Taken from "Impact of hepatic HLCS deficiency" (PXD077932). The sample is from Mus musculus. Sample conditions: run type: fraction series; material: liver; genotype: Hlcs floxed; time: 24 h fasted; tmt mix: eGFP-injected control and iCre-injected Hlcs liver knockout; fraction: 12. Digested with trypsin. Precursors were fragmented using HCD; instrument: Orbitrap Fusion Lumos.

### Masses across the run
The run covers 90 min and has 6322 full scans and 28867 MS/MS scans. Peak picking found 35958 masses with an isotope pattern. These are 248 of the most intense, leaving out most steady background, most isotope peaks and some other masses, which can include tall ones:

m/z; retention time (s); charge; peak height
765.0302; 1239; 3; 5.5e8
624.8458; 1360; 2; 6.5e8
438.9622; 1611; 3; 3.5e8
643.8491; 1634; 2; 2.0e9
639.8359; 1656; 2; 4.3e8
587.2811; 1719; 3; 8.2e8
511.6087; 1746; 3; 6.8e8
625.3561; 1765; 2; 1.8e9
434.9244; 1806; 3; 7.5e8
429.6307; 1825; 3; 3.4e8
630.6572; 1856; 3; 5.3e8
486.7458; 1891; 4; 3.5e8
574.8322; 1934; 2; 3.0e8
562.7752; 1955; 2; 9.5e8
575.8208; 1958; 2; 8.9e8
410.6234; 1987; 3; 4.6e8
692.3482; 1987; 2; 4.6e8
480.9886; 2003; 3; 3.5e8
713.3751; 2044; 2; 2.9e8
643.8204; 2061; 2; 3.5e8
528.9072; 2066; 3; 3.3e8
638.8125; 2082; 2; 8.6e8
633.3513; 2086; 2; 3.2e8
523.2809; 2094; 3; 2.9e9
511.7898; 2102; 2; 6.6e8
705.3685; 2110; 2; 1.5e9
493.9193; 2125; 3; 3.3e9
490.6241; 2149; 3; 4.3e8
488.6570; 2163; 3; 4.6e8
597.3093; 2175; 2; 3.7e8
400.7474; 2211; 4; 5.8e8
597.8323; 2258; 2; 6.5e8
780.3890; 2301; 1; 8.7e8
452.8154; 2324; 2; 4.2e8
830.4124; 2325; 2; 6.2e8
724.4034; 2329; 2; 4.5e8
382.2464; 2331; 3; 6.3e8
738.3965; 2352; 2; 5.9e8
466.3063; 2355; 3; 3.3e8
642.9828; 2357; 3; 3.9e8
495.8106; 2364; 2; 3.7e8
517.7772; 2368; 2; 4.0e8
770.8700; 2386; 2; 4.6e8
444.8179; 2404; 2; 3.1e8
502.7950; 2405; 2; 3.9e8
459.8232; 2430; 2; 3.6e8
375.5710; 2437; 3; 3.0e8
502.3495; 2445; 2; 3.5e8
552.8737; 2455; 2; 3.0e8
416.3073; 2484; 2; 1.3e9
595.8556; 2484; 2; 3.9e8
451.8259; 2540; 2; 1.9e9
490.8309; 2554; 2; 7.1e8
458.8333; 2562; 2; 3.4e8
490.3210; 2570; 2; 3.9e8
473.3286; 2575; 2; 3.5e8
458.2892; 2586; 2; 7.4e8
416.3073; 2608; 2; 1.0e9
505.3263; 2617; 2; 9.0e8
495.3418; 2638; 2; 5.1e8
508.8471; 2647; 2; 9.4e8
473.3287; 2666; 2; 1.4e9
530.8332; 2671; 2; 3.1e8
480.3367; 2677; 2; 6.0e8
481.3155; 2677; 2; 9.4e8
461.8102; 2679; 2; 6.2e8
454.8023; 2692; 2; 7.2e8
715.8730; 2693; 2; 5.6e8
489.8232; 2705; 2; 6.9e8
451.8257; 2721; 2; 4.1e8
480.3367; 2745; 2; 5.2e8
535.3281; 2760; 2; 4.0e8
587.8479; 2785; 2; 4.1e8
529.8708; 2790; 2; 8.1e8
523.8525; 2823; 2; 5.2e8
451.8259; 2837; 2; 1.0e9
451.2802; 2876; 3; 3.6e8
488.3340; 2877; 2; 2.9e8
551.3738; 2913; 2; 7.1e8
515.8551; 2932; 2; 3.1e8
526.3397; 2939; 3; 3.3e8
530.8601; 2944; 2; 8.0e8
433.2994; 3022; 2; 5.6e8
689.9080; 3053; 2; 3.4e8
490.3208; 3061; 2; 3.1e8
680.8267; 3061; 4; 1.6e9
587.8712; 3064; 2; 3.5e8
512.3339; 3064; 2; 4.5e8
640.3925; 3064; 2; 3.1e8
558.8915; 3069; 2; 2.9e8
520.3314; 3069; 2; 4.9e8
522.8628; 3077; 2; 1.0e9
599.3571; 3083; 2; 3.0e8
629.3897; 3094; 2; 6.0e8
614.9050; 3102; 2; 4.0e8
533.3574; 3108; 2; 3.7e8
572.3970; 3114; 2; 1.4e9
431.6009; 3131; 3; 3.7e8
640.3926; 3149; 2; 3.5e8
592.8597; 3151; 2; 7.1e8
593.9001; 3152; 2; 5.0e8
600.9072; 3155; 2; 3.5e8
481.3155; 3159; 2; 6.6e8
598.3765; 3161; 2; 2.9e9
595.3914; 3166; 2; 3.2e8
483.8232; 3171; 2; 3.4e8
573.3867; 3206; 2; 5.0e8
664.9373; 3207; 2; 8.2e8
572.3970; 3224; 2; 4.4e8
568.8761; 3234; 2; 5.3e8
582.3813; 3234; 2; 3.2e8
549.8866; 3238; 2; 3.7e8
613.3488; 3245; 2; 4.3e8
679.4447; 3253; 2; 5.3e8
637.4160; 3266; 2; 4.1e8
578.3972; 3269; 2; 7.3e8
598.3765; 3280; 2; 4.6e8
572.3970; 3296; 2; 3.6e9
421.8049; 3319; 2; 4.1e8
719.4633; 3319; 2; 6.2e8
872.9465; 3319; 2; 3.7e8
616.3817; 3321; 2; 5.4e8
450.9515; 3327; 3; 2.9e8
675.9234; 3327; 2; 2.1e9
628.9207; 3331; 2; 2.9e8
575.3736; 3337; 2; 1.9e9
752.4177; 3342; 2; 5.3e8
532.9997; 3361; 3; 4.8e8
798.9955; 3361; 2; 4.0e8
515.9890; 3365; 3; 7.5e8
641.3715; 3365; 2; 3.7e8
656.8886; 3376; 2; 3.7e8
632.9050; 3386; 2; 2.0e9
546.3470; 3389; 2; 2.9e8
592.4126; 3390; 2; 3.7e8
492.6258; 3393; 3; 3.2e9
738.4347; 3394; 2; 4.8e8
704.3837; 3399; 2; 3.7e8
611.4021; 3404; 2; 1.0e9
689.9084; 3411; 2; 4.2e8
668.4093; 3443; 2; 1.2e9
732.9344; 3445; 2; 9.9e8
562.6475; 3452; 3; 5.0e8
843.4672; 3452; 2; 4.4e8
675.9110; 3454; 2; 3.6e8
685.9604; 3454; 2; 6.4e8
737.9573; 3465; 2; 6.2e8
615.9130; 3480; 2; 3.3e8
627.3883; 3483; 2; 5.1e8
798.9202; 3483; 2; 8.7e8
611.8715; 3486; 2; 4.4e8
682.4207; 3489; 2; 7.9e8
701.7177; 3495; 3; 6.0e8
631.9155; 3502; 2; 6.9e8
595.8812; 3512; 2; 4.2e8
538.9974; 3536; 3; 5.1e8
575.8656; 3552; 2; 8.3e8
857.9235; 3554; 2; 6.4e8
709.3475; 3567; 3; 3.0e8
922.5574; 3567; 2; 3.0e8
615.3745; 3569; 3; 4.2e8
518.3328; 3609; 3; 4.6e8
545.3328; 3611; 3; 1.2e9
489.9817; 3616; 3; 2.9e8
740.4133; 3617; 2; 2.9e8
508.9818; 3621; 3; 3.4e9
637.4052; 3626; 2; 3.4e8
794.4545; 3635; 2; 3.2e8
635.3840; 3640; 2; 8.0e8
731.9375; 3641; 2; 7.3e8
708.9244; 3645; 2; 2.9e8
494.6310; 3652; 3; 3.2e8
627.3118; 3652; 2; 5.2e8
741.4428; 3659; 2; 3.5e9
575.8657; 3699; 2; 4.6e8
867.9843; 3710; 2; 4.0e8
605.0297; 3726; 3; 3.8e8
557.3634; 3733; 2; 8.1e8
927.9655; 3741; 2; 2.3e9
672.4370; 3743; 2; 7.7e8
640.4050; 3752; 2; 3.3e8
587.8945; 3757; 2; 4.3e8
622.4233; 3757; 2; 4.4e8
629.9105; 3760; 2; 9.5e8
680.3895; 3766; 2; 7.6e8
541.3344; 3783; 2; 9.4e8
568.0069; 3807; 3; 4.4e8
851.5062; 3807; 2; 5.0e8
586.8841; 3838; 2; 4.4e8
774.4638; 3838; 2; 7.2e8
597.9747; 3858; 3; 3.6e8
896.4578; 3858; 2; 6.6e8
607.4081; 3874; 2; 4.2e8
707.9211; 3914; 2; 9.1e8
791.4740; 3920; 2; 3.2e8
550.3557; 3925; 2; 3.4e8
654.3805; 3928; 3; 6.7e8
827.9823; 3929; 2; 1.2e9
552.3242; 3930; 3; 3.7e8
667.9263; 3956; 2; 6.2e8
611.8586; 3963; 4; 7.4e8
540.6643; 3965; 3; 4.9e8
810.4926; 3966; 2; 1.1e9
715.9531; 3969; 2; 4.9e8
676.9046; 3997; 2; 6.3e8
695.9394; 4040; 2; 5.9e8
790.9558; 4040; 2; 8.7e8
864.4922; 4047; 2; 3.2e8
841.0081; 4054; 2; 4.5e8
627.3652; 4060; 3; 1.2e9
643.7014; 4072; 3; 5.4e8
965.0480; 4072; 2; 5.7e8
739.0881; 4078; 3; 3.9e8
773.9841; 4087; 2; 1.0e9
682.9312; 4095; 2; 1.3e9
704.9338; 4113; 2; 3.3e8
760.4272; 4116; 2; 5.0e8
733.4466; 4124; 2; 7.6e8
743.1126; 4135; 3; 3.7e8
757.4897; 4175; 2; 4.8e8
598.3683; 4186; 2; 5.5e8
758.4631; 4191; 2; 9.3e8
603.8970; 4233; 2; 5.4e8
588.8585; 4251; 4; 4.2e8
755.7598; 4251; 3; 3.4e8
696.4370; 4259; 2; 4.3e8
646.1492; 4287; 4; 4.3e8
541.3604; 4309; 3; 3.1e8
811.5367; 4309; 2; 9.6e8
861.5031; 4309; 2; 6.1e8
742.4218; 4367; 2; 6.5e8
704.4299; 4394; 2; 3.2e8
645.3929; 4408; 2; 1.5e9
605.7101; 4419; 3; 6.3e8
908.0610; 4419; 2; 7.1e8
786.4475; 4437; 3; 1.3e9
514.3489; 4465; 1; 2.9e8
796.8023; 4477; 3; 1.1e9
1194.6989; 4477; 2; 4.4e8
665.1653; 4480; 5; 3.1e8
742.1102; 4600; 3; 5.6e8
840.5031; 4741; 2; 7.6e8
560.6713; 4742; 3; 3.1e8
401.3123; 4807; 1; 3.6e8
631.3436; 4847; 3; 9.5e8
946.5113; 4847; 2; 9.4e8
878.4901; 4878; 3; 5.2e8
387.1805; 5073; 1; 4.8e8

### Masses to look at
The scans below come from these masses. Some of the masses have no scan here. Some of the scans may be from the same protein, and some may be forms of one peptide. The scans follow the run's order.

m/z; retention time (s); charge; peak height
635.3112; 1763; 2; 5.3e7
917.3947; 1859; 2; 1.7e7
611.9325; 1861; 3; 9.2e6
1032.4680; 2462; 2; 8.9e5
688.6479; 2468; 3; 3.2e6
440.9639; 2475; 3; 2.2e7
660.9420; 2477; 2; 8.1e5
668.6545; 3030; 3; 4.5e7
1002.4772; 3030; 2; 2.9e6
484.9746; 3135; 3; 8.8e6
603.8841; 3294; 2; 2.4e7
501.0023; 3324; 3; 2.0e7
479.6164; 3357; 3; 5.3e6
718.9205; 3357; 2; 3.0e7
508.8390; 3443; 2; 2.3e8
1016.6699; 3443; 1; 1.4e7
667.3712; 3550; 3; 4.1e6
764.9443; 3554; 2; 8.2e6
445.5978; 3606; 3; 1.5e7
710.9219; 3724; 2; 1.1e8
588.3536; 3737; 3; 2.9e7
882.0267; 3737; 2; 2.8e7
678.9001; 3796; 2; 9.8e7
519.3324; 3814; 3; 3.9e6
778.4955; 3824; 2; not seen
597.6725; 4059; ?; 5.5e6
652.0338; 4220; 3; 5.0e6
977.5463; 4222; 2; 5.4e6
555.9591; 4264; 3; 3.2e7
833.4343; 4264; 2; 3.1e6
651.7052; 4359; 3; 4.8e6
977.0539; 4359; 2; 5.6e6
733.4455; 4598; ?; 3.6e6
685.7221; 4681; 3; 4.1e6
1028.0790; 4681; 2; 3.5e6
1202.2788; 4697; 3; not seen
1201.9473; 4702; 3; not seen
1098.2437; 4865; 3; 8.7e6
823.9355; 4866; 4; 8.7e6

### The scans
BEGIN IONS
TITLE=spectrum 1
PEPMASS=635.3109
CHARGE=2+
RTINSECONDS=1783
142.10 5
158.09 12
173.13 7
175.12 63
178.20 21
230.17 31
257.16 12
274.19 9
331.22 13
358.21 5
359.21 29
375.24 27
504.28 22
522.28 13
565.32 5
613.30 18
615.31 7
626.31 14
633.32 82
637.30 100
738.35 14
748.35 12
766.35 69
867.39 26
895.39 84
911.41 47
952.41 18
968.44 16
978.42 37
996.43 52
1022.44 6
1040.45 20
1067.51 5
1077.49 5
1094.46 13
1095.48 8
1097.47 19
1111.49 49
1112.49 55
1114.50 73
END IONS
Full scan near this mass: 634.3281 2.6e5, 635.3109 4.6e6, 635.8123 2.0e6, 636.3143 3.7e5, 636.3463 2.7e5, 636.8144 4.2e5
Call: (+229.16)-EYDEETVR (almost certain, 99%)
Source protein: NAD kinase 2, mitochondrial (Nadk2, Q8C5H8)
Peak identities: 175.12: y1, 274.19: y2, 375.24: y3, 504.28: y4, 633.32: y5, 748.35: y6, 911.41: y7, 359.21: b1, 522.28: b2, 637.30: b3, 766.35: b4, 895.39: b5, 996.43: b6, 158.09: y1-17, 257.16: y2-17, 358.21: y3-17, 615.31: y5-18, 978.42: b6-18, 1077.49: b7-18, 331.22: a1, 738.35: a4, 867.39: a5, 968.44: a6, 626.31: prec-18^2, 230.17: intact tag

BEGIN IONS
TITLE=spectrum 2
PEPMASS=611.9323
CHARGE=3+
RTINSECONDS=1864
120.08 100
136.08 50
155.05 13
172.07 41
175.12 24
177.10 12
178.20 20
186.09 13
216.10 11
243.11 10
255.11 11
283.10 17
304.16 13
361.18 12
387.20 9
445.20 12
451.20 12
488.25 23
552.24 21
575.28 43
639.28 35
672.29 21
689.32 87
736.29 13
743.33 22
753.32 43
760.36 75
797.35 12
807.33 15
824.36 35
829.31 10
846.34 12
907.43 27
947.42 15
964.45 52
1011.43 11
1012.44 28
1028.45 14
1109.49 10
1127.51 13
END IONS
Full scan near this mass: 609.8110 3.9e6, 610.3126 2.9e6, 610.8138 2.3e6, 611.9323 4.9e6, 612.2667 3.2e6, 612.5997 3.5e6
Call: GNAGQTNYGFANSTM(+15.99)ER (almost certain, 99%)
Source protein: Fatty acid synthase (Fasn, P19096)
Peak identities: 175.12: y1, 304.16: y2, 451.20: y3, 552.24: y4, 639.28: y5, 753.32: y6, 824.36: y7, 1028.45: y9, 172.07: b2, 243.11: b3, 387.20: y3-64, 488.25: y4-64, 575.28: y5-64, 689.32: y6-64, 736.29: y6-17, 760.36: y7-64, 807.33: y7-17, 907.43: y8-64, 964.45: y9-64, 1011.43: y9-17, 1127.51: y10-64, 155.05: b2-17, 283.10: b4-17, 846.34: b9-17, 186.09: internal NA, 216.10: internal TN, 120.08: imm(F), 136.08: imm(Y)

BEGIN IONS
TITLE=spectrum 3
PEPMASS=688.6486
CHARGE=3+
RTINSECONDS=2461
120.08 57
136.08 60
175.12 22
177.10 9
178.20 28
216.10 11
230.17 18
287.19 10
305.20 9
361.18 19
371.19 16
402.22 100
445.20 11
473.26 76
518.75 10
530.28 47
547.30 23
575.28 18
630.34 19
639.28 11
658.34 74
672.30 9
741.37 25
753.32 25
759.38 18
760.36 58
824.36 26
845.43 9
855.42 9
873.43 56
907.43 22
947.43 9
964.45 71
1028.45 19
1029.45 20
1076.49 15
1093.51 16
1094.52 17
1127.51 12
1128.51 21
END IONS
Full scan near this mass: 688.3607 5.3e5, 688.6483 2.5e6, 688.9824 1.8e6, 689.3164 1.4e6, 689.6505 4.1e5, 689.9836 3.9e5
Against scan 2, the neutral mass is about 230.15 Da heavier. Recurring here: that scan's y1, y5, y6, y7 and y9. Moved by the same mass: that scan's b2 to 402.22, b3 to 473.26.
Call: (+229.16)-GN(+0.98)AGQTNYGFANSTM(+15.99)ER (almost certain, 99%)
Source protein: Fatty acid synthase (Fasn, P19096)
Peak identities: 175.12: y1, 639.28: y5, 753.32: y6, 824.36: y7, 1028.45: y9, 287.19: b1, 402.22: b2, 473.26: b3, 530.28: b4, 658.34: b5, 759.38: b6, 873.43: b7, 1093.51: b9, 575.28: y5-64, 760.36: y7-64, 907.43: y8-64, 964.45: y9-64, 1127.51: y10-64, 741.37: b6-18, 855.42: b7-18, 1076.49: b9-17, 630.34: a5, 845.43: a7, 216.10: internal TN, 120.08: imm(F), 136.08: imm(Y), 230.17: intact tag, 1029.45: y9 13C, 1094.52: b9 13C

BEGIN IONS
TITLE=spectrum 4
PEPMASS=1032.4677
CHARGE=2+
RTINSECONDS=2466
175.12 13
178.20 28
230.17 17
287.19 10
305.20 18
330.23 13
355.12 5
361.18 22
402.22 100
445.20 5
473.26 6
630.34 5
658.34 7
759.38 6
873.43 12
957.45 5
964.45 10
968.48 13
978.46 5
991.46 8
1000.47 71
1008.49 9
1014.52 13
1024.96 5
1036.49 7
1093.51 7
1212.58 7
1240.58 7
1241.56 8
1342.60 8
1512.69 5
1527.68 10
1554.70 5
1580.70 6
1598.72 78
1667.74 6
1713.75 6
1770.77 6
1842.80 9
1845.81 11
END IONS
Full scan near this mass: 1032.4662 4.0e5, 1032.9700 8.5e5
The same neutral mass as scan 3, at another charge and at about the same time. Shared peaks include scan 3's b1, b2, b3, b5, b6, b7, b9 and y1.
Call: (+229.16)-GN(+0.98)AGQTNYGFANSTM(+15.99)ER (almost certain, 99%)
Source protein: Fatty acid synthase (Fasn, P19096)
Peak identities: 175.12: y1, 287.19: b1, 402.22: b2, 473.26: b3, 658.34: b5, 759.38: b6, 873.43: b7, 1036.49: b8, 1093.51: b9, 1240.58: b10, 1512.69: b13, 964.45: y9-64, 1241.56: y11-64, 1342.60: y12-64, 1527.68: y14-64, 1598.72: y15-64, 1713.75: y16-64, 630.34: a5, 1008.49: a8, 1212.58: a10, 1000.47: prec-64^2, 230.17: intact tag

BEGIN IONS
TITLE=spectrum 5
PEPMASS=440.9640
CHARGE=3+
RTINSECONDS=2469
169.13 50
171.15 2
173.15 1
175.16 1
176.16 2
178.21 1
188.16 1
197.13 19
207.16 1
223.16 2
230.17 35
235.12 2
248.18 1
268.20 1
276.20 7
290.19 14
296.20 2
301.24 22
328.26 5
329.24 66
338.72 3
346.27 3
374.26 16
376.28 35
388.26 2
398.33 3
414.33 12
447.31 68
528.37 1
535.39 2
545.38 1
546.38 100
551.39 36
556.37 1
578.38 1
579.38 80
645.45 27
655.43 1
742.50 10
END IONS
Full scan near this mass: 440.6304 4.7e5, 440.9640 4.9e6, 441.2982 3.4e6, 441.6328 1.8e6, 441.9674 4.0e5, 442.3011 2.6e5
Call: (+229.16)-VLHPVVAK(+229.16) (almost certain, 99%)
Source protein: Alpha-aminoadipic semialdehyde synthase, mitochondrial (Aass, Q99K67)
Peak identities: 376.28: y1, 447.31: y2, 546.38: y3, 645.45: y4, 742.50: y5, 329.24: b1, 579.38: b3, 290.19: b3^2, 338.72: b4^2, 388.26: b5^2, 528.37: y3-18, 301.24: a1, 414.33: a2, 551.39: a3, 169.13: internal PV-28, 197.13: internal PV, 235.12: internal HP, 296.20: internal PVV, 230.17: intact tag

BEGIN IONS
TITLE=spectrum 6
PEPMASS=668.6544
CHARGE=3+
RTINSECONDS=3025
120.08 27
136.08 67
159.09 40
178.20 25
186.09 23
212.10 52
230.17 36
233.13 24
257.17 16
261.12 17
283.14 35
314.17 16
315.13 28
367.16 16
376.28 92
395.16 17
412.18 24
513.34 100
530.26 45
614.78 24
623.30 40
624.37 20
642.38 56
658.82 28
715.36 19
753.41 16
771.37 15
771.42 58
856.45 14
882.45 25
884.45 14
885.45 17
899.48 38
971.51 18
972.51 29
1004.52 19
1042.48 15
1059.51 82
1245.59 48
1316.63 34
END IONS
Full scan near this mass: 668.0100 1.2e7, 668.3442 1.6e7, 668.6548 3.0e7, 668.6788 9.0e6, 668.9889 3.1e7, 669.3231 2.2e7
Call: YPNAELAWC(+57.02)QEEHK(+229.16) (almost certain, 99%)
Source protein: 2-oxoglutarate dehydrogenase complex component E1 (Ogdh, Q60597)
Peak identities: 376.28: y1, 513.34: y2, 257.17: y2^2, 642.38: y3, 771.42: y4, 899.48: y5, 1059.51: y6, 530.26: y6^2, 1245.59: y7, 623.30: y7^2, 1316.63: y8, 658.82: y8^2, 715.36: y9^2, 261.12: b2, 624.37: y3-18, 753.41: y4-18, 882.45: y5-17, 1042.48: y6-17, 614.78: y7-17^2, 771.37: y10-17^2, 233.13: a2, 186.09: internal NA, 212.10: internal PN, 283.14: internal PNA, 314.17: internal AEL, 315.13: internal NAE, 412.18: internal PNAE, 136.08: imm(Y), 159.09: imm(W), 230.17: intact tag

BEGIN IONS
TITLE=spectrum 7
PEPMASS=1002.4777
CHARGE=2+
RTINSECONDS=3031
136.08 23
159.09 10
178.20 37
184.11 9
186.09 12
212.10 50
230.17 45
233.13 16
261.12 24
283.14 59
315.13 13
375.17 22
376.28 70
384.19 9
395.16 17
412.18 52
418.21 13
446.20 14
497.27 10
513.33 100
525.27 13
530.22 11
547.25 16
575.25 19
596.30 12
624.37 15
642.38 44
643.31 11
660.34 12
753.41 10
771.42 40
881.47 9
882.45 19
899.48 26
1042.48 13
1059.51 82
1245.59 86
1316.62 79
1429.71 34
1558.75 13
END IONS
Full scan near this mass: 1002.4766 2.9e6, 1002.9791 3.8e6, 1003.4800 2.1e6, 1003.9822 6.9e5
The same neutral mass as scan 6, at another charge and at about the same time. The peaks in common include scan 6's y1, y2, y3, y4, y5, y6, y7 and y8.
Call: YPNAELAWC(+57.02)QEEHK(+229.16) (almost certain, 99%)
Source protein: 2-oxoglutarate dehydrogenase complex component E1 (Ogdh, Q60597)
Peak identities: 376.28: y1, 513.33: y2, 642.38: y3, 771.42: y4, 899.48: y5, 1059.51: y6, 1245.59: y7, 1316.62: y8, 1429.71: y9, 1558.75: y10, 261.12: b2, 375.17: b3, 446.20: b4, 575.25: b5, 624.37: y3-18, 753.41: y4-18, 881.47: y5-18, 882.45: y5-17, 1042.48: y6-17, 233.13: a2, 418.21: a4, 547.25: a5, 184.11: internal PN-28, 186.09: internal NA, 212.10: internal PN, 283.14: internal PNA, 315.13: internal NAE, 412.18: internal PNAE, 525.27: internal PNAEL, 596.30: internal PNAELA, 136.08: imm(Y), 159.09: imm(W), 230.17: intact tag

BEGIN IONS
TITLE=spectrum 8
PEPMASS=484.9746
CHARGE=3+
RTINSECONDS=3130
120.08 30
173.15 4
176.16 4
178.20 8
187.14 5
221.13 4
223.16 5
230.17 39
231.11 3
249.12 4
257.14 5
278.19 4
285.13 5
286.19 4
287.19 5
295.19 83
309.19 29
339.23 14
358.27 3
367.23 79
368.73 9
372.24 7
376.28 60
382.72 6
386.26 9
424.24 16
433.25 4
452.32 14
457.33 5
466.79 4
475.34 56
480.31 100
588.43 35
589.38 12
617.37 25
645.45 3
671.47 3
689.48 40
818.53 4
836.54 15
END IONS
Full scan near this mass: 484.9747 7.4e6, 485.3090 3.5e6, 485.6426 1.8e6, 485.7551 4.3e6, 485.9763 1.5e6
Call: (+229.16)-HLHFTLVK(+229.16) (almost certain, 99%)
Source protein: Glycogen phosphorylase, liver form (Pygl, Q9ET01) (or a close relative)
Peak identities: 376.28: y1, 475.34: y2, 588.43: y3, 689.48: y4, 836.54: y5, 367.23: b1, 480.31: b2, 617.37: b3, 309.19: b3^2, 382.72: b4^2, 433.25: b5^2, 358.27: y1-18, 457.33: y2-18, 671.47: y4-18, 818.53: y5-18, 424.24: b5-18^2, 339.23: a1, 452.32: a2, 589.38: a3, 221.13: internal FT-28, 231.11: internal FT-18, 249.12: internal FT, 257.14: internal HF-28, 285.13: internal HF, 120.08: imm(F), 230.17: intact tag

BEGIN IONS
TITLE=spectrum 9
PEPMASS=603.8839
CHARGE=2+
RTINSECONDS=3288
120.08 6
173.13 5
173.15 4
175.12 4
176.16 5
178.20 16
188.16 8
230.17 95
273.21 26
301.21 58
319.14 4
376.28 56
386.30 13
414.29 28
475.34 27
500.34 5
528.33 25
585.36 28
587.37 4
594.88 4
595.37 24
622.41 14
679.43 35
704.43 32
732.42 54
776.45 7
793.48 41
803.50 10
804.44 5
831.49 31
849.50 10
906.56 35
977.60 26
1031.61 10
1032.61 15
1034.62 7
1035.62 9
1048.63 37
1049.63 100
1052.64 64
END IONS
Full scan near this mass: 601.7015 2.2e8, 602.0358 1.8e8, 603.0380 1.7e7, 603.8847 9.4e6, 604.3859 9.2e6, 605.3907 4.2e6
Call: (+229.16)-ALNGFVK(+229.16) (almost certain, 99%)
Source protein: Alpha-aminoadipic semialdehyde synthase, mitochondrial (Aass, Q99K67)
Peak identities: 376.28: y1, 475.34: y2, 622.41: y3, 679.43: y4, 793.48: y5, 906.56: y6, 301.21: b1, 414.29: b2, 528.33: b3, 585.36: b4, 732.42: b5, 831.49: b6, 776.45: y5-17, 273.21: a1, 386.30: a2, 500.34: a3, 704.43: a5, 803.50: a6, 594.88: prec-18^2, 595.37: prec-17^2, 319.14: internal NGF, 120.08: imm(F), 230.17: intact tag

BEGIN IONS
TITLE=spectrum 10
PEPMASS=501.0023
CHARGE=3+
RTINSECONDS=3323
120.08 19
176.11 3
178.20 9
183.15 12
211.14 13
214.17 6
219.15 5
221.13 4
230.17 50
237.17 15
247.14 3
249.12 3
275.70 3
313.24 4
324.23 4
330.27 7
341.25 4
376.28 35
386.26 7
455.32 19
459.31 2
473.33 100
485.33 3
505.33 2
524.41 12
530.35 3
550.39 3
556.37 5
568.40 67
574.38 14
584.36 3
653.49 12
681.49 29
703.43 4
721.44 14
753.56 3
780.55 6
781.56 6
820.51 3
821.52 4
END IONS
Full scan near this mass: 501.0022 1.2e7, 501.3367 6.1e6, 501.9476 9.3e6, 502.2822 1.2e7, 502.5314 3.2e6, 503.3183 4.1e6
Call: K(+229.16)PLIVFTPK(+229.16) (almost certain, 98%)
Source protein: 2-oxoglutarate dehydrogenase complex component E1 (Ogdh, Q60597)
Peak identities: 376.28: y1, 473.33: y2, 237.17: y2^2, 574.38: y3, 721.44: y4, 820.51: y5, 455.32: b2, 568.40: b3, 681.49: b4, 341.25: b4^2, 780.55: b5, 556.37: y3-18, 703.43: y4-18, 550.39: b3-18, 275.70: b3-18^2, 330.27: a1, 653.49: a4, 183.15: internal PL-28, 211.14: internal PL, 219.15: internal VF-28, 221.13: internal FT-28, 247.14: internal VF, 249.12: internal FT, 324.23: internal PLI, 120.08: imm(F), 230.17: intact tag

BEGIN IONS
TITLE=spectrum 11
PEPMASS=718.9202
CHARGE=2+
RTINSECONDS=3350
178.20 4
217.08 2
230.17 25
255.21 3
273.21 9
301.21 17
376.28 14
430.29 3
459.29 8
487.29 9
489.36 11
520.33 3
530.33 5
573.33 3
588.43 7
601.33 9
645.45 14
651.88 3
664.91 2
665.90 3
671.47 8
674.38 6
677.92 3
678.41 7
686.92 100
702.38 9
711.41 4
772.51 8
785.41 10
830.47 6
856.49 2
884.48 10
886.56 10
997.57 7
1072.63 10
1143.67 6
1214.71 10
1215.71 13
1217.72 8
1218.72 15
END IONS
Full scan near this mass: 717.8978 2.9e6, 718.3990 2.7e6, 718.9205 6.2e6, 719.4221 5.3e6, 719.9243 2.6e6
Call: (+229.16)-AWNTM(+15.99)VLK(+229.16) (almost certain, 99%)
Source protein: Glycogen phosphorylase, liver form (Pygl, Q9ET01)
Peak identities: 376.28: y1, 489.36: y2, 588.43: y3, 301.21: b1, 487.29: b2, 601.33: b3, 702.38: b4, 671.47: y4-64, 772.51: y5-64, 886.56: y6-64, 1072.63: y7-64, 785.41: b5-64, 884.48: b6-64, 997.57: b7-64, 273.21: a1, 459.29: a2, 573.33: a3, 674.38: a4, 686.92: prec-64^2, 230.17: intact tag

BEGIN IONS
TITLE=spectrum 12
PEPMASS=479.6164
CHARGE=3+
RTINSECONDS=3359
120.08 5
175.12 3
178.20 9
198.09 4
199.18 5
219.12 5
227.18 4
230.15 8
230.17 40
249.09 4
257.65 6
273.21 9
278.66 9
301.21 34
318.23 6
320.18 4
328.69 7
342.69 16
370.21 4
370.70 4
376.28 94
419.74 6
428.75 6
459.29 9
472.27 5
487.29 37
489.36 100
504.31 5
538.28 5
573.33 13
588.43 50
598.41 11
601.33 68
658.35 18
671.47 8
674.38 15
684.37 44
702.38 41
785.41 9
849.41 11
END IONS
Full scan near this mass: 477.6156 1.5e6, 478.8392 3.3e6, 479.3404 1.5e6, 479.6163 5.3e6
The same neutral mass as scan 11, in a different charge state and at about the same time. Shared peaks include scan 11's b1, b2, b3, b4, y1, y2 and y3.
Call: (+229.16)-AWNTM(+15.99)VLK(+229.16) (almost certain, 99%)
Source protein: Glycogen phosphorylase, liver form (Pygl, Q9ET01)
Peak identities: 376.28: y1, 489.36: y2, 588.43: y3, 301.21: b1, 487.29: b2, 601.33: b3, 702.38: b4, 849.41: b5, 671.47: y4-64, 684.37: b4-18, 785.41: b5-64, 273.21: a1, 459.29: a2, 573.33: a3, 674.38: a4, 249.09: internal TM(+15.99), 230.17: intact tag

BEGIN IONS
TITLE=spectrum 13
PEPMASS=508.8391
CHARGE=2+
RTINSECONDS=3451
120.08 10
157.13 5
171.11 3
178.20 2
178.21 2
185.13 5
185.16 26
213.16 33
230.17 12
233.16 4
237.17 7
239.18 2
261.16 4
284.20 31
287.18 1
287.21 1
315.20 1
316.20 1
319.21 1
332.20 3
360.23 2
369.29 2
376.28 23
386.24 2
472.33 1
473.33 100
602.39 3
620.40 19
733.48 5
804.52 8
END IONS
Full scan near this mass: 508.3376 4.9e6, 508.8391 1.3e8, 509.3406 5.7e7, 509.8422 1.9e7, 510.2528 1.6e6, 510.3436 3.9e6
Call: IVALFPK(+229.16) (almost certain, 99%)
Source protein: Glycogen phosphorylase, liver form (Pygl, Q9ET01)
Peak identities: 376.28: y1, 473.33: y2, 620.40: y3, 733.48: y4, 804.52: y5, 213.16: b2, 284.20: b3, 602.39: y3-18, 185.16: a2, 157.13: internal AL-28, 171.11: internal VA, 185.13: internal AL, 233.16: internal LF-28, 261.16: internal LF, 332.20: internal ALF, 120.08: imm(F), 230.17: intact tag

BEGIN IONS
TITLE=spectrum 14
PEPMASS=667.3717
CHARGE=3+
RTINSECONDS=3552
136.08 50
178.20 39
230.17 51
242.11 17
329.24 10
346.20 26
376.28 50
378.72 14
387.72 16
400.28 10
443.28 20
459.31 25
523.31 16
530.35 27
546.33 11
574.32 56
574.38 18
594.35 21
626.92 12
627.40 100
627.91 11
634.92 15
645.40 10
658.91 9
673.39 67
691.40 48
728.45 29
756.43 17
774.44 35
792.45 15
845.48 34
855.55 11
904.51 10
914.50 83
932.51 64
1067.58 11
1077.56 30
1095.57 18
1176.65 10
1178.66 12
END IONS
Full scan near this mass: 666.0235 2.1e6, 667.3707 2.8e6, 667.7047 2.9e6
Call: (+229.16)-VNMVTASYITPAM(+15.99)K(+229.16) (almost certain, 99%)
Source protein: Alpha-aminoadipic semialdehyde synthase, mitochondrial (Aass, Q99K67)
Peak identities: 376.28: y1, 523.31: y2, 594.35: y3, 691.40: y4, 346.20: y4^2, 792.45: y5, 329.24: b1, 443.28: b2, 574.32: b3, 673.39: b4, 774.44: b5, 845.48: b6, 932.51: b7, 1095.57: b8, 459.31: y2-64, 530.35: y3-64, 627.40: y4-64, 728.45: y5-64, 387.72: y5-18^2, 756.43: b5-18, 914.50: b7-18, 1077.56: b8-18, 546.33: a3, 645.40: a4, 904.51: a7, 1067.58: a8, 136.08: imm(Y), 230.17: intact tag

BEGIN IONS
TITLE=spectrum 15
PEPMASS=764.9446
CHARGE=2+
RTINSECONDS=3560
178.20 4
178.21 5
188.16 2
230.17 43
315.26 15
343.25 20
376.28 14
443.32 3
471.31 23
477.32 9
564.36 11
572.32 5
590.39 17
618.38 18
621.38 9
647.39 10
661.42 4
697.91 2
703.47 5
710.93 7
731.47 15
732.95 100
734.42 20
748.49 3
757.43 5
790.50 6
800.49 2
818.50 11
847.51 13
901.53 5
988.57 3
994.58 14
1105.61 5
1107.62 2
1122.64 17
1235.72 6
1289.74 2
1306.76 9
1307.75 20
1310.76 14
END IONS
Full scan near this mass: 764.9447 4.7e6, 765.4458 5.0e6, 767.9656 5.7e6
Call: (+229.16)-IQFLSM(+15.99)STK(+229.16) (almost certain, 99%)
Source protein: Alpha-aminoadipic semialdehyde synthase, mitochondrial (Aass, Q99K67)
Peak identities: 376.28: y1, 477.32: y2, 564.36: y3, 343.25: b1, 471.31: b2, 618.38: b3, 731.47: b4, 818.50: b5, 647.39: y4-64, 734.42: y5-64, 847.51: y6-64, 994.58: y7-64, 1122.64: y8-64, 800.49: b5-18, 901.53: b6-64, 988.57: b7-64, 315.26: a1, 443.32: a2, 590.39: a3, 703.47: a4, 790.50: a5, 732.95: prec-64^2, 230.17: intact tag

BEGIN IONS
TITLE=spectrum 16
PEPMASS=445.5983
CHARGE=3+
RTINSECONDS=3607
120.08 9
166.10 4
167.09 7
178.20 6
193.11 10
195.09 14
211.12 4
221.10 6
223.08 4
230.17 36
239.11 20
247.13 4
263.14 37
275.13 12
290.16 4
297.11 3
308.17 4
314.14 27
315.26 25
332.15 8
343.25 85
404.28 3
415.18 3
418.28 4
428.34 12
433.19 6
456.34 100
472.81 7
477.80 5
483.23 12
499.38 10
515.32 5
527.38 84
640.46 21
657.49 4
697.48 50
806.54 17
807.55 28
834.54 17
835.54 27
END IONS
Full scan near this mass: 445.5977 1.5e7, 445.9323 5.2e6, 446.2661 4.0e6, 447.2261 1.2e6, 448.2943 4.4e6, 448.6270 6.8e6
Call: (+229.16)-LLALGHHTPF (almost certain, 99%)
Source protein: Alpha-aminoadipic semialdehyde synthase, mitochondrial (Aass, Q99K67)
Peak identities: 263.14: y2, 343.25: b1, 456.34: b2, 527.38: b3, 640.46: b4, 697.48: b5, 834.54: b6, 483.23: y4-18, 315.26: a1, 428.34: a2, 499.38: a3, 806.54: a6, 167.09: internal GH-28, 195.09: internal GH, 211.12: internal HT-28, 221.10: internal HT-18, 239.11: internal HT, 247.13: internal HH-28, 275.13: internal HH, 308.17: internal LGH, 332.15: internal GHH, 433.19: internal GHHT, 120.08: imm(F), 230.17: intact tag

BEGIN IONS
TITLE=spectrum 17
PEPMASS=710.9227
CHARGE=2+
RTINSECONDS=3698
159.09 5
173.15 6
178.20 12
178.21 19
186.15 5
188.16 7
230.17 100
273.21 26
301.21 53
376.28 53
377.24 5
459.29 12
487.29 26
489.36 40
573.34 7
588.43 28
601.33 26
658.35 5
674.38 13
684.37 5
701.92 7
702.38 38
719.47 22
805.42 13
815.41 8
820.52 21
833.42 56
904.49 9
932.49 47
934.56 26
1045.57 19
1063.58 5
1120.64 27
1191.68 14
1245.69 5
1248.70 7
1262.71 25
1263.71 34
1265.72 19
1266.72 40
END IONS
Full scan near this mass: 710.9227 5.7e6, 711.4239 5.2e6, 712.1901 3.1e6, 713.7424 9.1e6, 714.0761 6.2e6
Relative to scan 11, the neutral mass is about 16.00 Da lighter. The peaks in common include scan 11's b1, b2, b3, b4, y1, y2 and y3.
Call: (+229.16)-AWNTMVLK(+229.16) (almost certain, 99%)
Source protein: Glycogen phosphorylase, liver form (Pygl, Q9ET01)
Peak identities: 376.28: y1, 489.36: y2, 588.43: y3, 719.47: y4, 820.52: y5, 934.56: y6, 1120.64: y7, 301.21: b1, 487.29: b2, 601.33: b3, 702.38: b4, 833.42: b5, 932.49: b6, 1045.57: b7, 684.37: b4-18, 815.41: b5-18, 273.21: a1, 459.29: a2, 573.34: a3, 674.38: a4, 805.42: a5, 904.49: a6, 701.92: prec-18^2, 159.09: imm(W), 230.17: intact tag

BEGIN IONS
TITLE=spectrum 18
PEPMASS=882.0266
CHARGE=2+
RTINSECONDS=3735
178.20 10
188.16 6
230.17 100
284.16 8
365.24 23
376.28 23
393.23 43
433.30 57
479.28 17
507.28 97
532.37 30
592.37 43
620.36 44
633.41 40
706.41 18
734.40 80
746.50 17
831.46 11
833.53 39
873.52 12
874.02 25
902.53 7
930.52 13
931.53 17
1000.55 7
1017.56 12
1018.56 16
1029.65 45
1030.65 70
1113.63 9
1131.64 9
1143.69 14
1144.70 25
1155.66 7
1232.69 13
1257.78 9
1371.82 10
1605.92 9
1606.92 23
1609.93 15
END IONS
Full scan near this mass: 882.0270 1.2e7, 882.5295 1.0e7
Call: (+229.16)-YNINPVSLTVGK(+229.16) (almost certain, 99%)
Source protein: Alpha-aminoadipic semialdehyde synthase, mitochondrial (Aass, Q99K67)
Peak identities: 376.28: y1, 433.30: y2, 532.37: y3, 633.41: y4, 746.50: y5, 833.53: y6, 1029.65: y8, 1143.69: y9, 393.23: b1, 507.28: b2, 620.36: b3, 734.40: b4, 831.46: b5, 930.52: b6, 1017.56: b7, 365.24: a1, 479.28: a2, 592.37: a3, 706.41: a4, 902.53: a6, 284.16: internal PVS, 230.17: intact tag

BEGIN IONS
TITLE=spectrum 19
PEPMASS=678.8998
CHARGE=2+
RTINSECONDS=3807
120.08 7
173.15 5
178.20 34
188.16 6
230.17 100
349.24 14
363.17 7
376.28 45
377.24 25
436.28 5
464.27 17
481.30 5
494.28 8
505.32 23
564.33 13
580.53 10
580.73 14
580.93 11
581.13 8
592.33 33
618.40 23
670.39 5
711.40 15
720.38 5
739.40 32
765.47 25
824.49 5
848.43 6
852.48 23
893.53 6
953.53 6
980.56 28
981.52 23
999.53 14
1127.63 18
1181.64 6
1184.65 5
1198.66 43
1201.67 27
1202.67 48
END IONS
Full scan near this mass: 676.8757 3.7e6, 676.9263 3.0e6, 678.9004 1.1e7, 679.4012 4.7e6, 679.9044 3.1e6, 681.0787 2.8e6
Call: (+229.16)-FSQFLEK(+229.16) (almost certain, 99%)
Source protein: Glycogen phosphorylase, liver form (Pygl, Q9ET01)
Peak identities: 376.28: y1, 505.32: y2, 618.40: y3, 765.47: y4, 893.53: y5, 980.56: y6, 377.24: b1, 464.27: b2, 592.33: b3, 739.40: b4, 852.48: b5, 981.52: b6, 349.24: a1, 436.28: a2, 564.33: a3, 711.40: a4, 824.49: a5, 953.53: a6, 670.39: prec-17^2, 363.17: internal SQF, 120.08: imm(F), 230.17: intact tag

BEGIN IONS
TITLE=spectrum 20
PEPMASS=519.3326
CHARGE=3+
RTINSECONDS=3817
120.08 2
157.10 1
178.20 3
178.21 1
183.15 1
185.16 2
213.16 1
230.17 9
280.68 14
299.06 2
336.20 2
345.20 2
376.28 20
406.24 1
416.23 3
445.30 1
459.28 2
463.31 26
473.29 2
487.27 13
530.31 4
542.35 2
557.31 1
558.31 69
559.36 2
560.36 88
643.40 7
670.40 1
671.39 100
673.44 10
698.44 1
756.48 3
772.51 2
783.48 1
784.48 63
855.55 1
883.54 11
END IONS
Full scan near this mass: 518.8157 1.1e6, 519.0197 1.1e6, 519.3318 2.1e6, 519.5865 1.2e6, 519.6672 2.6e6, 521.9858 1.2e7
Call: (+229.16)-DAAAILVLPSK(+229.16) (almost certain, 99%)
Source protein: Long-chain fatty acid transport protein 5 (Slc27a5, Q4LDG0)
Peak identities: 376.28: y1, 463.31: y2, 560.36: y3, 280.68: y3^2, 673.44: y4, 772.51: y5, 345.20: b1, 416.23: b2, 487.27: b3, 558.31: b4, 671.39: b5, 784.48: b6, 883.54: b7, 445.30: y2-18, 542.35: y3-18, 459.28: a3, 530.31: a4, 643.40: a5, 756.48: a6, 855.55: a7, 185.16: internal LV-28, 213.16: internal LV, 230.17: intact tag

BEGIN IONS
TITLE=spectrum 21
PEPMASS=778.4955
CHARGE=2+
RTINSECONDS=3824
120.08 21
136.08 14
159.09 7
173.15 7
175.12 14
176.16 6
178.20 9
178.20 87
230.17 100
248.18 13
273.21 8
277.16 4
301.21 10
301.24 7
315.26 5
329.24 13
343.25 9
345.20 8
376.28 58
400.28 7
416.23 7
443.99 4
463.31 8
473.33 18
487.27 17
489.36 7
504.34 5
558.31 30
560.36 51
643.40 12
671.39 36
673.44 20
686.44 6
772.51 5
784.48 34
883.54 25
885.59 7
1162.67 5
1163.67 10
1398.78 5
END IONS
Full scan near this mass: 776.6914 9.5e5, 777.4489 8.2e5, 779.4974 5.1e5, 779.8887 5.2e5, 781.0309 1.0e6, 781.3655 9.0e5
The same neutral mass as scan 20, in a different charge state and at about the same time. Recurring here: scan 20's b5, b6, b7, y1, y2, y3, y4 and y5.
Call: (+229.16)-DAAAILVLPSK(+229.16) (almost certain, 99%)
Source protein: Long-chain fatty acid transport protein 5 (Slc27a5, Q4LDG0)
Peak identities: 376.28: y1, 463.31: y2, 560.36: y3, 673.44: y4, 772.51: y5, 885.59: y6, 345.20: b1, 416.23: b2, 487.27: b3, 558.31: b4, 671.39: b5, 784.48: b6, 883.54: b7, 643.40: a5, 230.17: intact tag

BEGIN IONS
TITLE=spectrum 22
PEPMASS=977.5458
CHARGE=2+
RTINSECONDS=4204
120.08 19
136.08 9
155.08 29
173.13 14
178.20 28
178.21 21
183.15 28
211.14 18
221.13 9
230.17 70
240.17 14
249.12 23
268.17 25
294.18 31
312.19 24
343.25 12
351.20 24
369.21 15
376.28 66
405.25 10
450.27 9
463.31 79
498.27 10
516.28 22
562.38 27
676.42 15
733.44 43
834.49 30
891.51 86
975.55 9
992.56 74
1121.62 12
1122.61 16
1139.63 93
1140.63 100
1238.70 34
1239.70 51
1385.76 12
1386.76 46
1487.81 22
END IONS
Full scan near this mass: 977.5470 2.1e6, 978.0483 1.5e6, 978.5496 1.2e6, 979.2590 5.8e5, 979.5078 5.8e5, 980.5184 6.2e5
Call: SIGPLTFVFTGTGNVSK(+229.16) (almost certain, 99%)
Source protein: Alpha-aminoadipic semialdehyde synthase, mitochondrial (Aass, Q99K67)
Peak identities: 376.28: y1, 463.31: y2, 562.38: y3, 676.42: y4, 733.44: y5, 834.49: y6, 891.51: y7, 992.56: y8, 1139.63: y9, 1238.70: y10, 1385.76: y11, 1121.62: y9-18, 450.27: b5-18, 173.13: a2, 155.08: internal GP, 183.15: internal PL-28, 211.14: internal PL, 221.13: internal TF-28, 249.12: internal TF, 268.17: internal IGP, 294.18: internal PLT-18, 312.19: internal PLT, 369.21: internal GPLT, 120.08: imm(F), 230.17: intact tag, 1122.61: y9-18 13C, 1140.63: y9 13C, 1239.70: y10 13C

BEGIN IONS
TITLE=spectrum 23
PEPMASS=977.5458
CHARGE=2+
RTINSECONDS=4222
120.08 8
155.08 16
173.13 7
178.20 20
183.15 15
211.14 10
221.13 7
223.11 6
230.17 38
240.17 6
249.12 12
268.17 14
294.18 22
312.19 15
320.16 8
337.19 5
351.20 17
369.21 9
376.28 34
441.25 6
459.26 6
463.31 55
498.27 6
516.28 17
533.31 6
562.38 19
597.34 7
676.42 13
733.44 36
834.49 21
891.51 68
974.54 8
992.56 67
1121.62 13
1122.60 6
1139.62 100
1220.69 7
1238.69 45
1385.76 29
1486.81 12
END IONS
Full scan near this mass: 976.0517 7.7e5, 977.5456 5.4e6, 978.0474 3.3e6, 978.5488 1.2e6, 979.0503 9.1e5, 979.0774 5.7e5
The same precursor as scan 22 and at about the same time. The peaks in common include that scan's y4, y5, y6, y7, y8, y9, y10 and y11.
Call: SIGPLTFVFTGTGNVSK(+229.16) (almost certain, 99%)
Source protein: Alpha-aminoadipic semialdehyde synthase, mitochondrial (Aass, Q99K67)
Peak identities: 376.28: y1, 463.31: y2, 562.38: y3, 676.42: y4, 733.44: y5, 834.49: y6, 891.51: y7, 992.56: y8, 1139.62: y9, 1238.69: y10, 1385.76: y11, 1486.81: y12, 974.54: y8-18, 1121.62: y9-18, 1122.60: y9-17, 1220.69: y10-18, 337.19: b4-18, 173.13: a2, 155.08: internal GP, 183.15: internal PL-28, 211.14: internal PL, 221.13: internal TF-28, 249.12: internal TF, 268.17: internal IGP, 294.18: internal PLT-18, 312.19: internal PLT, 369.21: internal GPLT, 459.26: internal PLTF, 120.08: imm(F), 230.17: intact tag

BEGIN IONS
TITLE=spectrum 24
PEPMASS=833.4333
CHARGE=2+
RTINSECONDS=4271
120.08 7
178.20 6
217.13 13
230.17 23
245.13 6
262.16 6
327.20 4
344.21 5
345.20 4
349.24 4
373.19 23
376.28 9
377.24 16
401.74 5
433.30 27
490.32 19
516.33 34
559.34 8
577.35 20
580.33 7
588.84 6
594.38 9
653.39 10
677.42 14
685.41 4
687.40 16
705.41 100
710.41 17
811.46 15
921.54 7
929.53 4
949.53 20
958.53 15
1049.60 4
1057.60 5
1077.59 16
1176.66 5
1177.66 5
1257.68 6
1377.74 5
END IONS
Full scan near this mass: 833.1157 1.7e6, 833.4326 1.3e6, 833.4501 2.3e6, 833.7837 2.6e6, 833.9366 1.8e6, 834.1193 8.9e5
Call: (+229.16)-DIINMLFYHDR (highly likely, 90%)
Source protein: Glycogen phosphorylase, liver form (Pygl, Q9ET01)
Peak identities: 345.20: b1, 685.41: b4, 929.53: b6, 120.08: imm(F), 230.17: intact tag
Probably mixed in: (+229.16)-FLSQPFQVAEVFTGHM(+15.99)GK(+229.16) [z=3] - 376.28: y1, 433.30: y2, 490.32: b2, 577.35: b3, 580.33: y3, 705.41: b4, 949.53: b6, 1077.59: b7, 1176.66: b8

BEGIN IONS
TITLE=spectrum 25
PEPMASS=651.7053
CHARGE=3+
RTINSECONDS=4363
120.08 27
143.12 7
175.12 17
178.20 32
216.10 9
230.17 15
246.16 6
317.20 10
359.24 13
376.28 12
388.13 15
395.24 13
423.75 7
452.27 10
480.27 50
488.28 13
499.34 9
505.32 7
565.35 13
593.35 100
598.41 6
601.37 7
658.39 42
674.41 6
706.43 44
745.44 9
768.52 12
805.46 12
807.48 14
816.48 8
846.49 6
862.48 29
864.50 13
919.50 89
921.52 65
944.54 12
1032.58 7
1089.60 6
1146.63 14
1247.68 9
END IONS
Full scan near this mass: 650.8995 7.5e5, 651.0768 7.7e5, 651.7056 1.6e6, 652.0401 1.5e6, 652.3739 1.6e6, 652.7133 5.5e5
Call: (+229.16)-SYIITGGLGGFGLELAR (almost certain, 99%)
Source protein: Fatty acid synthase (Fasn, P19096)
Peak identities: 175.12: y1, 246.16: y2, 359.24: y3, 488.28: y4, 601.37: y5, 658.39: y6, 805.46: y7, 862.48: y8, 919.50: y9, 1032.58: y10, 1089.60: y11, 1146.63: y12, 1247.68: y13, 317.20: b1, 480.27: b2, 593.35: b3, 706.43: b4, 807.48: b5, 864.50: b6, 921.52: b7, 846.49: b6-18, 452.27: a2, 565.35: a3, 216.10: internal TGG, 120.08: imm(F), 230.17: intact tag

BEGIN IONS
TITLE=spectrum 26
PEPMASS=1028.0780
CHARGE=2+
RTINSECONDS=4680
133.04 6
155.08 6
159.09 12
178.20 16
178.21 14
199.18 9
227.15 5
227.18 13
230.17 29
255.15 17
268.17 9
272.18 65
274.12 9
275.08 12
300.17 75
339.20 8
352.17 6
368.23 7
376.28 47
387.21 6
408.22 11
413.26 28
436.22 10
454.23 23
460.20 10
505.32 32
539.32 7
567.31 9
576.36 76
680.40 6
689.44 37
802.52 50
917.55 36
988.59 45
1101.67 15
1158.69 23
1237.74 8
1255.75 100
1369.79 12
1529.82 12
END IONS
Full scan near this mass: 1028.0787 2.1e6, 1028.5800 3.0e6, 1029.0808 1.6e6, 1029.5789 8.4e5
Call: WLLLC(+57.02)NPGLADLIAEK(+229.16) (almost certain, 99%)
Source protein: Glycogen phosphorylase, liver form (Pygl, Q9ET01)
Peak identities: 376.28: y1, 505.32: y2, 576.36: y3, 689.44: y4, 802.52: y5, 917.55: y6, 988.59: y7, 1101.67: y8, 1158.69: y9, 1255.75: y10, 1369.79: y11, 1529.82: y12, 300.17: b2, 413.26: b3, 1237.74: y10-18, 272.18: a2, 155.08: internal PG, 199.18: internal LL-28, 227.18: internal LL, 268.17: internal PGL, 274.12: internal LC(+57.02), 275.08: internal C(+57.02)N, 339.20: internal PGLA, 387.21: internal LLC(+57.02), 454.23: internal PGLAD, 567.31: internal PGLADL, 133.04: imm(C(cam)), 159.09: imm(W), 230.17: intact tag

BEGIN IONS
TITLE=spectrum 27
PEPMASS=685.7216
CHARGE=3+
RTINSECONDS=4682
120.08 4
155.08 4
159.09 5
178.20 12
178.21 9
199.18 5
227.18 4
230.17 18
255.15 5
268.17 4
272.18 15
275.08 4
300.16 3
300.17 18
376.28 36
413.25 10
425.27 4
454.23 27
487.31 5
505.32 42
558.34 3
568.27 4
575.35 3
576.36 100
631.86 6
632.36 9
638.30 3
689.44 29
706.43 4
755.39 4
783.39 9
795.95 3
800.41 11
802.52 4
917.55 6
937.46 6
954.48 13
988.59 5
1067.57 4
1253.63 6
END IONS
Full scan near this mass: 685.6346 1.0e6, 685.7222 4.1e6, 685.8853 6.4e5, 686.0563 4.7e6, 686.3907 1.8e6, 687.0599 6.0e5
Same neutral mass as scan 26, in a different charge state and at about the same time. Shared peaks include scan 26's b3, y1, y2, y3, y4, y5, y6 and y7.
Call: WLLLC(+57.02)NPGLADLIAEK(+229.16) (almost certain, 99%)
Source protein: Glycogen phosphorylase, liver form (Pygl, Q9ET01)
Peak identities: 376.28: y1, 505.32: y2, 576.36: y3, 689.44: y4, 802.52: y5, 917.55: y6, 988.59: y7, 300.17: b2, 413.25: b3, 800.41: b6, 954.48: b8, 1067.57: b9, 1253.63: b11, 487.31: y2-18, 558.34: y3-18, 783.39: b6-17, 937.46: b8-17, 272.18: a2, 155.08: internal PG, 199.18: internal LL-28, 227.18: internal LL, 268.17: internal PGL, 275.08: internal C(+57.02)N, 300.16: internal LAD, 454.23: internal PGLAD, 159.09: imm(W), 230.17: intact tag

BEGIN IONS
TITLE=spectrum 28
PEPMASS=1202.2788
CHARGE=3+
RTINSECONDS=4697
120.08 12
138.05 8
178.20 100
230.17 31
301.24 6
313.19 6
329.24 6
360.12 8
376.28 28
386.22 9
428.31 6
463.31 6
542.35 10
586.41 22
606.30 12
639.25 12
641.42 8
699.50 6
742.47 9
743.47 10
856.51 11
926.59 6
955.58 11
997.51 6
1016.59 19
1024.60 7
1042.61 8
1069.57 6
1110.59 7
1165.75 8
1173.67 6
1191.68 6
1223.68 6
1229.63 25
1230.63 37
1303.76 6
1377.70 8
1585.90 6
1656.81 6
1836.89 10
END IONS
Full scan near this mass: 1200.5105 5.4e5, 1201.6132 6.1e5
Call: (+229.16)-VVNVTGGVSFLNSVTPM(+15.99)DYFPGLNLEGYPNR at M+3 (more likely than not, 65%); or (+229.16)-VVNVTGGVSFLN(+0.98)SVTPM(+15.99)DYFPGLNLEGYPNR at M+2 (less likely, 15%); or (+229.16)-VVNVTGGVSFLNSVTPM(+15.99)DYFPGLN(+0.98)LEGYPNR at M+2 (less likely, 5%)
Either deamidation, or the instrument picked a heavier isotope.
Source protein: Alpha-aminoadipic semialdehyde synthase, mitochondrial (Aass, Q99K67)
Peak identities, assuming the first: 386.22: y3, 606.30: y5, 1229.63: y11, 329.24: b1, 428.31: b2, 542.35: b3, 641.42: b4, 742.47: b5, 856.51: b7, 955.58: b8, 1042.61: b9, 1024.60: b9-18, 301.24: a1, 313.19: internal VNV, 360.12: internal PM(+15.99)D, 120.08: imm(F), 230.17: intact tag, 743.47: b5 13C, 1230.63: y11 13C

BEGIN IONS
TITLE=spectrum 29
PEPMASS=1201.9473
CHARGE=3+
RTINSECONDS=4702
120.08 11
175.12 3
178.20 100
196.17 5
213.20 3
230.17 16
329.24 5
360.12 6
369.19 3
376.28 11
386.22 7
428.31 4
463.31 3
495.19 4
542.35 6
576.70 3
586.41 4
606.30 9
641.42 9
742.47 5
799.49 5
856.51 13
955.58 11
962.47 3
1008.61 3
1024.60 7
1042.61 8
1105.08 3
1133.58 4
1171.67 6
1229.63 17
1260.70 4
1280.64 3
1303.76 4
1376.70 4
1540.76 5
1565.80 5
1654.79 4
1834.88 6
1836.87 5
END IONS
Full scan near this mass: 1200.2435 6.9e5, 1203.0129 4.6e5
Call: (+229.16)-VVNVTGGVSFLNSVTPM(+15.99)DYFPGLNLEGYPNR at M+2 (highly likely, 95%)
Source protein: Alpha-aminoadipic semialdehyde synthase, mitochondrial (Aass, Q99K67)
Peak identities: 175.12: y1, 386.22: y3, 606.30: y5, 962.47: y8, 1229.63: y11, 1376.70: y12, 1654.79: y14, 329.24: b1, 428.31: b2, 542.35: b3, 641.42: b4, 742.47: b5, 799.49: b6, 856.51: b7, 955.58: b8, 1042.61: b9, 369.19: y3-17, 1834.88: y16-64, 1024.60: b9-18, 1171.67: b10-18, 360.12: internal PM(+15.99)D, 120.08: imm(F), 230.17: intact tag

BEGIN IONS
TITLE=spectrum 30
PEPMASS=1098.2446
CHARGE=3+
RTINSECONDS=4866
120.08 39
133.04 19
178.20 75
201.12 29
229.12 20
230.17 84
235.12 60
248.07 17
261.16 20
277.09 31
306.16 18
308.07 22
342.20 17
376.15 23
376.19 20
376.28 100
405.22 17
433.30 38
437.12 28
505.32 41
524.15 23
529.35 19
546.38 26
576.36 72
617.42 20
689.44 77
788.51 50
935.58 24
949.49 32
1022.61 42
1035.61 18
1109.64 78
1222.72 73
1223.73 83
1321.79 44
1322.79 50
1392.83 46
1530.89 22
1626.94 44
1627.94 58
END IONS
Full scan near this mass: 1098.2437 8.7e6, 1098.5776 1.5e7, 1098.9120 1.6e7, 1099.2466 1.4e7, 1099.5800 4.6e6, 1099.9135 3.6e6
Call: ISSC(+57.02)M(+15.99)EVLDLFLNQPHAVLSSFVLAEK(+229.16) (almost certain, 98%)
Source protein: Fatty acid synthase (Fasn, P19096)
Peak identities: 376.28: y1, 505.32: y2, 576.36: y3, 689.44: y4, 788.51: y5, 935.58: y6, 1022.61: y7, 1109.64: y8, 1222.72: y9, 1321.79: y10, 1392.83: y11, 1626.94: y13, 201.12: b2, 229.12: internal EV, 235.12: internal PH, 248.07: internal SC(+57.02), 261.16: internal LF, 277.09: internal M(+15.99)E, 306.16: internal PHA, 308.07: internal C(+57.02)M(+15.99), 342.20: internal EVL, 376.15: internal M(+15.99)EV, 376.19: internal DLF, 405.22: internal PHAV, 437.12: internal C(+57.02)M(+15.99)E, 524.15: internal SC(+57.02)M(+15.99)E, 120.08: imm(F), 133.04: imm(C(cam)), 230.17: intact tag, 1223.73: y9 13C, 1322.79: y10 13C, 1627.94: y13 13C

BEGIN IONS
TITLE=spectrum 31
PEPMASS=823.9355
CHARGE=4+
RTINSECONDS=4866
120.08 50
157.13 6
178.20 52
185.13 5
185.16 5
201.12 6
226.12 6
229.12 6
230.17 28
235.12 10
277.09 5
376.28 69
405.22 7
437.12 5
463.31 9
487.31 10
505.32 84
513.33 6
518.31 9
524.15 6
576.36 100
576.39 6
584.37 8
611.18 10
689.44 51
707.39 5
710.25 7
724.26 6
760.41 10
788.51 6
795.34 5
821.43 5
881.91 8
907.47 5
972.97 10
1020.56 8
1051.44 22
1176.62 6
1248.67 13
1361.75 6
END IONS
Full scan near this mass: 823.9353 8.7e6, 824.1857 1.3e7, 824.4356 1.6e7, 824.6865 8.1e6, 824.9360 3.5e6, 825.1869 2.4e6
The same neutral mass as scan 30, in a different charge state and at about the same time. Recurring here: that scan's b2, y1, y2, y3, y4 and y5.
Call: ISSC(+57.02)M(+15.99)EVLDLFLNQPHAVLSSFVLAEK(+229.16) (highly likely, 90%)
Source protein: Fatty acid synthase (Fasn, P19096)
Peak identities: 376.28: y1, 505.32: y2, 576.36: y3, 689.44: y4, 788.51: y5, 201.12: b2, 724.26: b6, 1051.44: b9, 487.31: y2-18, 157.13: internal LA-28, 185.13: internal LA, 226.12: internal QP, 229.12: internal EV, 235.12: internal PH, 277.09: internal M(+15.99)E, 405.22: internal PHAV, 437.12: internal C(+57.02)M(+15.99)E, 518.31: internal PHAVL, 524.15: internal SC(+57.02)M(+15.99)E, 120.08: imm(F), 230.17: intact tag

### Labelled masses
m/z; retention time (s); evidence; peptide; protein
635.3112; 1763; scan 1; (+229.16)-EYDEETVR; Nadk2
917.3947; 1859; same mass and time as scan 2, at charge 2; GNAGQTNYGFANSTM(+15.99)ER; Fasn
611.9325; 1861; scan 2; GNAGQTNYGFANSTM(+15.99)ER; Fasn
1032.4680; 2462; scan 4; (+229.16)-GN(+0.98)AGQTNYGFANSTM(+15.99)ER; Fasn
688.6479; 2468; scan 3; (+229.16)-GN(+0.98)AGQTNYGFANSTM(+15.99)ER; Fasn
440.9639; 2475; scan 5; (+229.16)-VLHPVVAK(+229.16); Aass
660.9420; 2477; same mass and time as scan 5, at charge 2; (+229.16)-VLHPVVAK(+229.16); Aass
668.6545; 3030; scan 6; YPNAELAWC(+57.02)QEEHK(+229.16); Ogdh
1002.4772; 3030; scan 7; YPNAELAWC(+57.02)QEEHK(+229.16); Ogdh
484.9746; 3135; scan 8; (+229.16)-HLHFTLVK(+229.16); Pygl (or a close relative)
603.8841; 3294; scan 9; (+229.16)-ALNGFVK(+229.16); Aass
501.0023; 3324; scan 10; K(+229.16)PLIVFTPK(+229.16); Ogdh
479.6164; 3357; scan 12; (+229.16)-AWNTM(+15.99)VLK(+229.16); Pygl
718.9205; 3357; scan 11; (+229.16)-AWNTM(+15.99)VLK(+229.16); Pygl
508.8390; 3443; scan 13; IVALFPK(+229.16); Pygl
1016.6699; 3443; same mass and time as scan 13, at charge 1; IVALFPK(+229.16); Pygl
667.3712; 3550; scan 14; (+229.16)-VNMVTASYITPAM(+15.99)K(+229.16); Aass
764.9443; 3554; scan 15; (+229.16)-IQFLSM(+15.99)STK(+229.16); Aass
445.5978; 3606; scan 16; (+229.16)-LLALGHHTPF; Aass
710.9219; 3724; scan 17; (+229.16)-AWNTMVLK(+229.16); Pygl
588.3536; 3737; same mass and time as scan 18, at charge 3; (+229.16)-YNINPVSLTVGK(+229.16); Aass
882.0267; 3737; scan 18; (+229.16)-YNINPVSLTVGK(+229.16); Aass
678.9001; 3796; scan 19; (+229.16)-FSQFLEK(+229.16); Pygl
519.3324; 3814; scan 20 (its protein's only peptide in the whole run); (+229.16)-DAAAILVLPSK(+229.16); Slc27a5 (rests on one peptide)
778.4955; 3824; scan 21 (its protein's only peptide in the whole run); (+229.16)-DAAAILVLPSK(+229.16); Slc27a5 (rests on one peptide)
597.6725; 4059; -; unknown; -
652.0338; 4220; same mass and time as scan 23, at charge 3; SIGPLTFVFTGTGNVSK(+229.16); Aass
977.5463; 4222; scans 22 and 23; SIGPLTFVFTGTGNVSK(+229.16); Aass
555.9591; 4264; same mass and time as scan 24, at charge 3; (+229.16)-DIINMLFYHDR; Pygl
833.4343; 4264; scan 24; (+229.16)-DIINMLFYHDR; Pygl
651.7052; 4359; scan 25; (+229.16)-SYIITGGLGGFGLELAR; Fasn
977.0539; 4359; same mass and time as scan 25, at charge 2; (+229.16)-SYIITGGLGGFGLELAR; Fasn
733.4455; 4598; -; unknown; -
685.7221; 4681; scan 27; WLLLC(+57.02)NPGLADLIAEK(+229.16); Pygl
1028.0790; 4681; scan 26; WLLLC(+57.02)NPGLADLIAEK(+229.16); Pygl
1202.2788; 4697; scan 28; (+229.16)-VVNVTGGVSFLNSVTPM(+15.99)DYFPGLNLEGYPNR at M+3 (uncertain); Aass
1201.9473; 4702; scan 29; (+229.16)-VVNVTGGVSFLNSVTPM(+15.99)DYFPGLNLEGYPNR at M+2; Aass
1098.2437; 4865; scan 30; ISSC(+57.02)M(+15.99)EVLDLFLNQPHAVLSSFVLAEK(+229.16); Fasn
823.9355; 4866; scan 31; ISSC(+57.02)M(+15.99)EVLDLFLNQPHAVLSSFVLAEK(+229.16); Fasn

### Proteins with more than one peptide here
- Scans 2, 3, 4, 25, 30 and 31: 3 peptides of Fatty acid synthase (Fasn, P19096). These scans cover residues 1879-1895, 2020-2036 and 2081-2107 of its 2504 residues.
- Scans 5, 9, 14, 15, 16, 18, 22, 23, 28 and 29: 8 peptides of Alpha-aminoadipic semialdehyde synthase, mitochondrial (Aass, Q99K67). These scans cover residues 170-179, 213-229, 472-480, 524-535, 557-564, 571-584, 673-703 and 733-739 of its 926 residues.
- Scans 6, 7 and 10: 2 peptides of 2-oxoglutarate dehydrogenase complex component E1 (Ogdh, Q60597). These scans cover residues 852-860 and 948-961 of its 1023 residues.
- Scans 8, 11, 12, 13, 17, 19, 24, 26 and 27: 6 peptides of Glycogen phosphorylase, liver form (Pygl, Q9ET01). These scans cover residues 35-42, 415-421, 492-507, 546-552, 761-771 and 797-804 of its 850 residues. 1 of the peptides could also come from a close relative.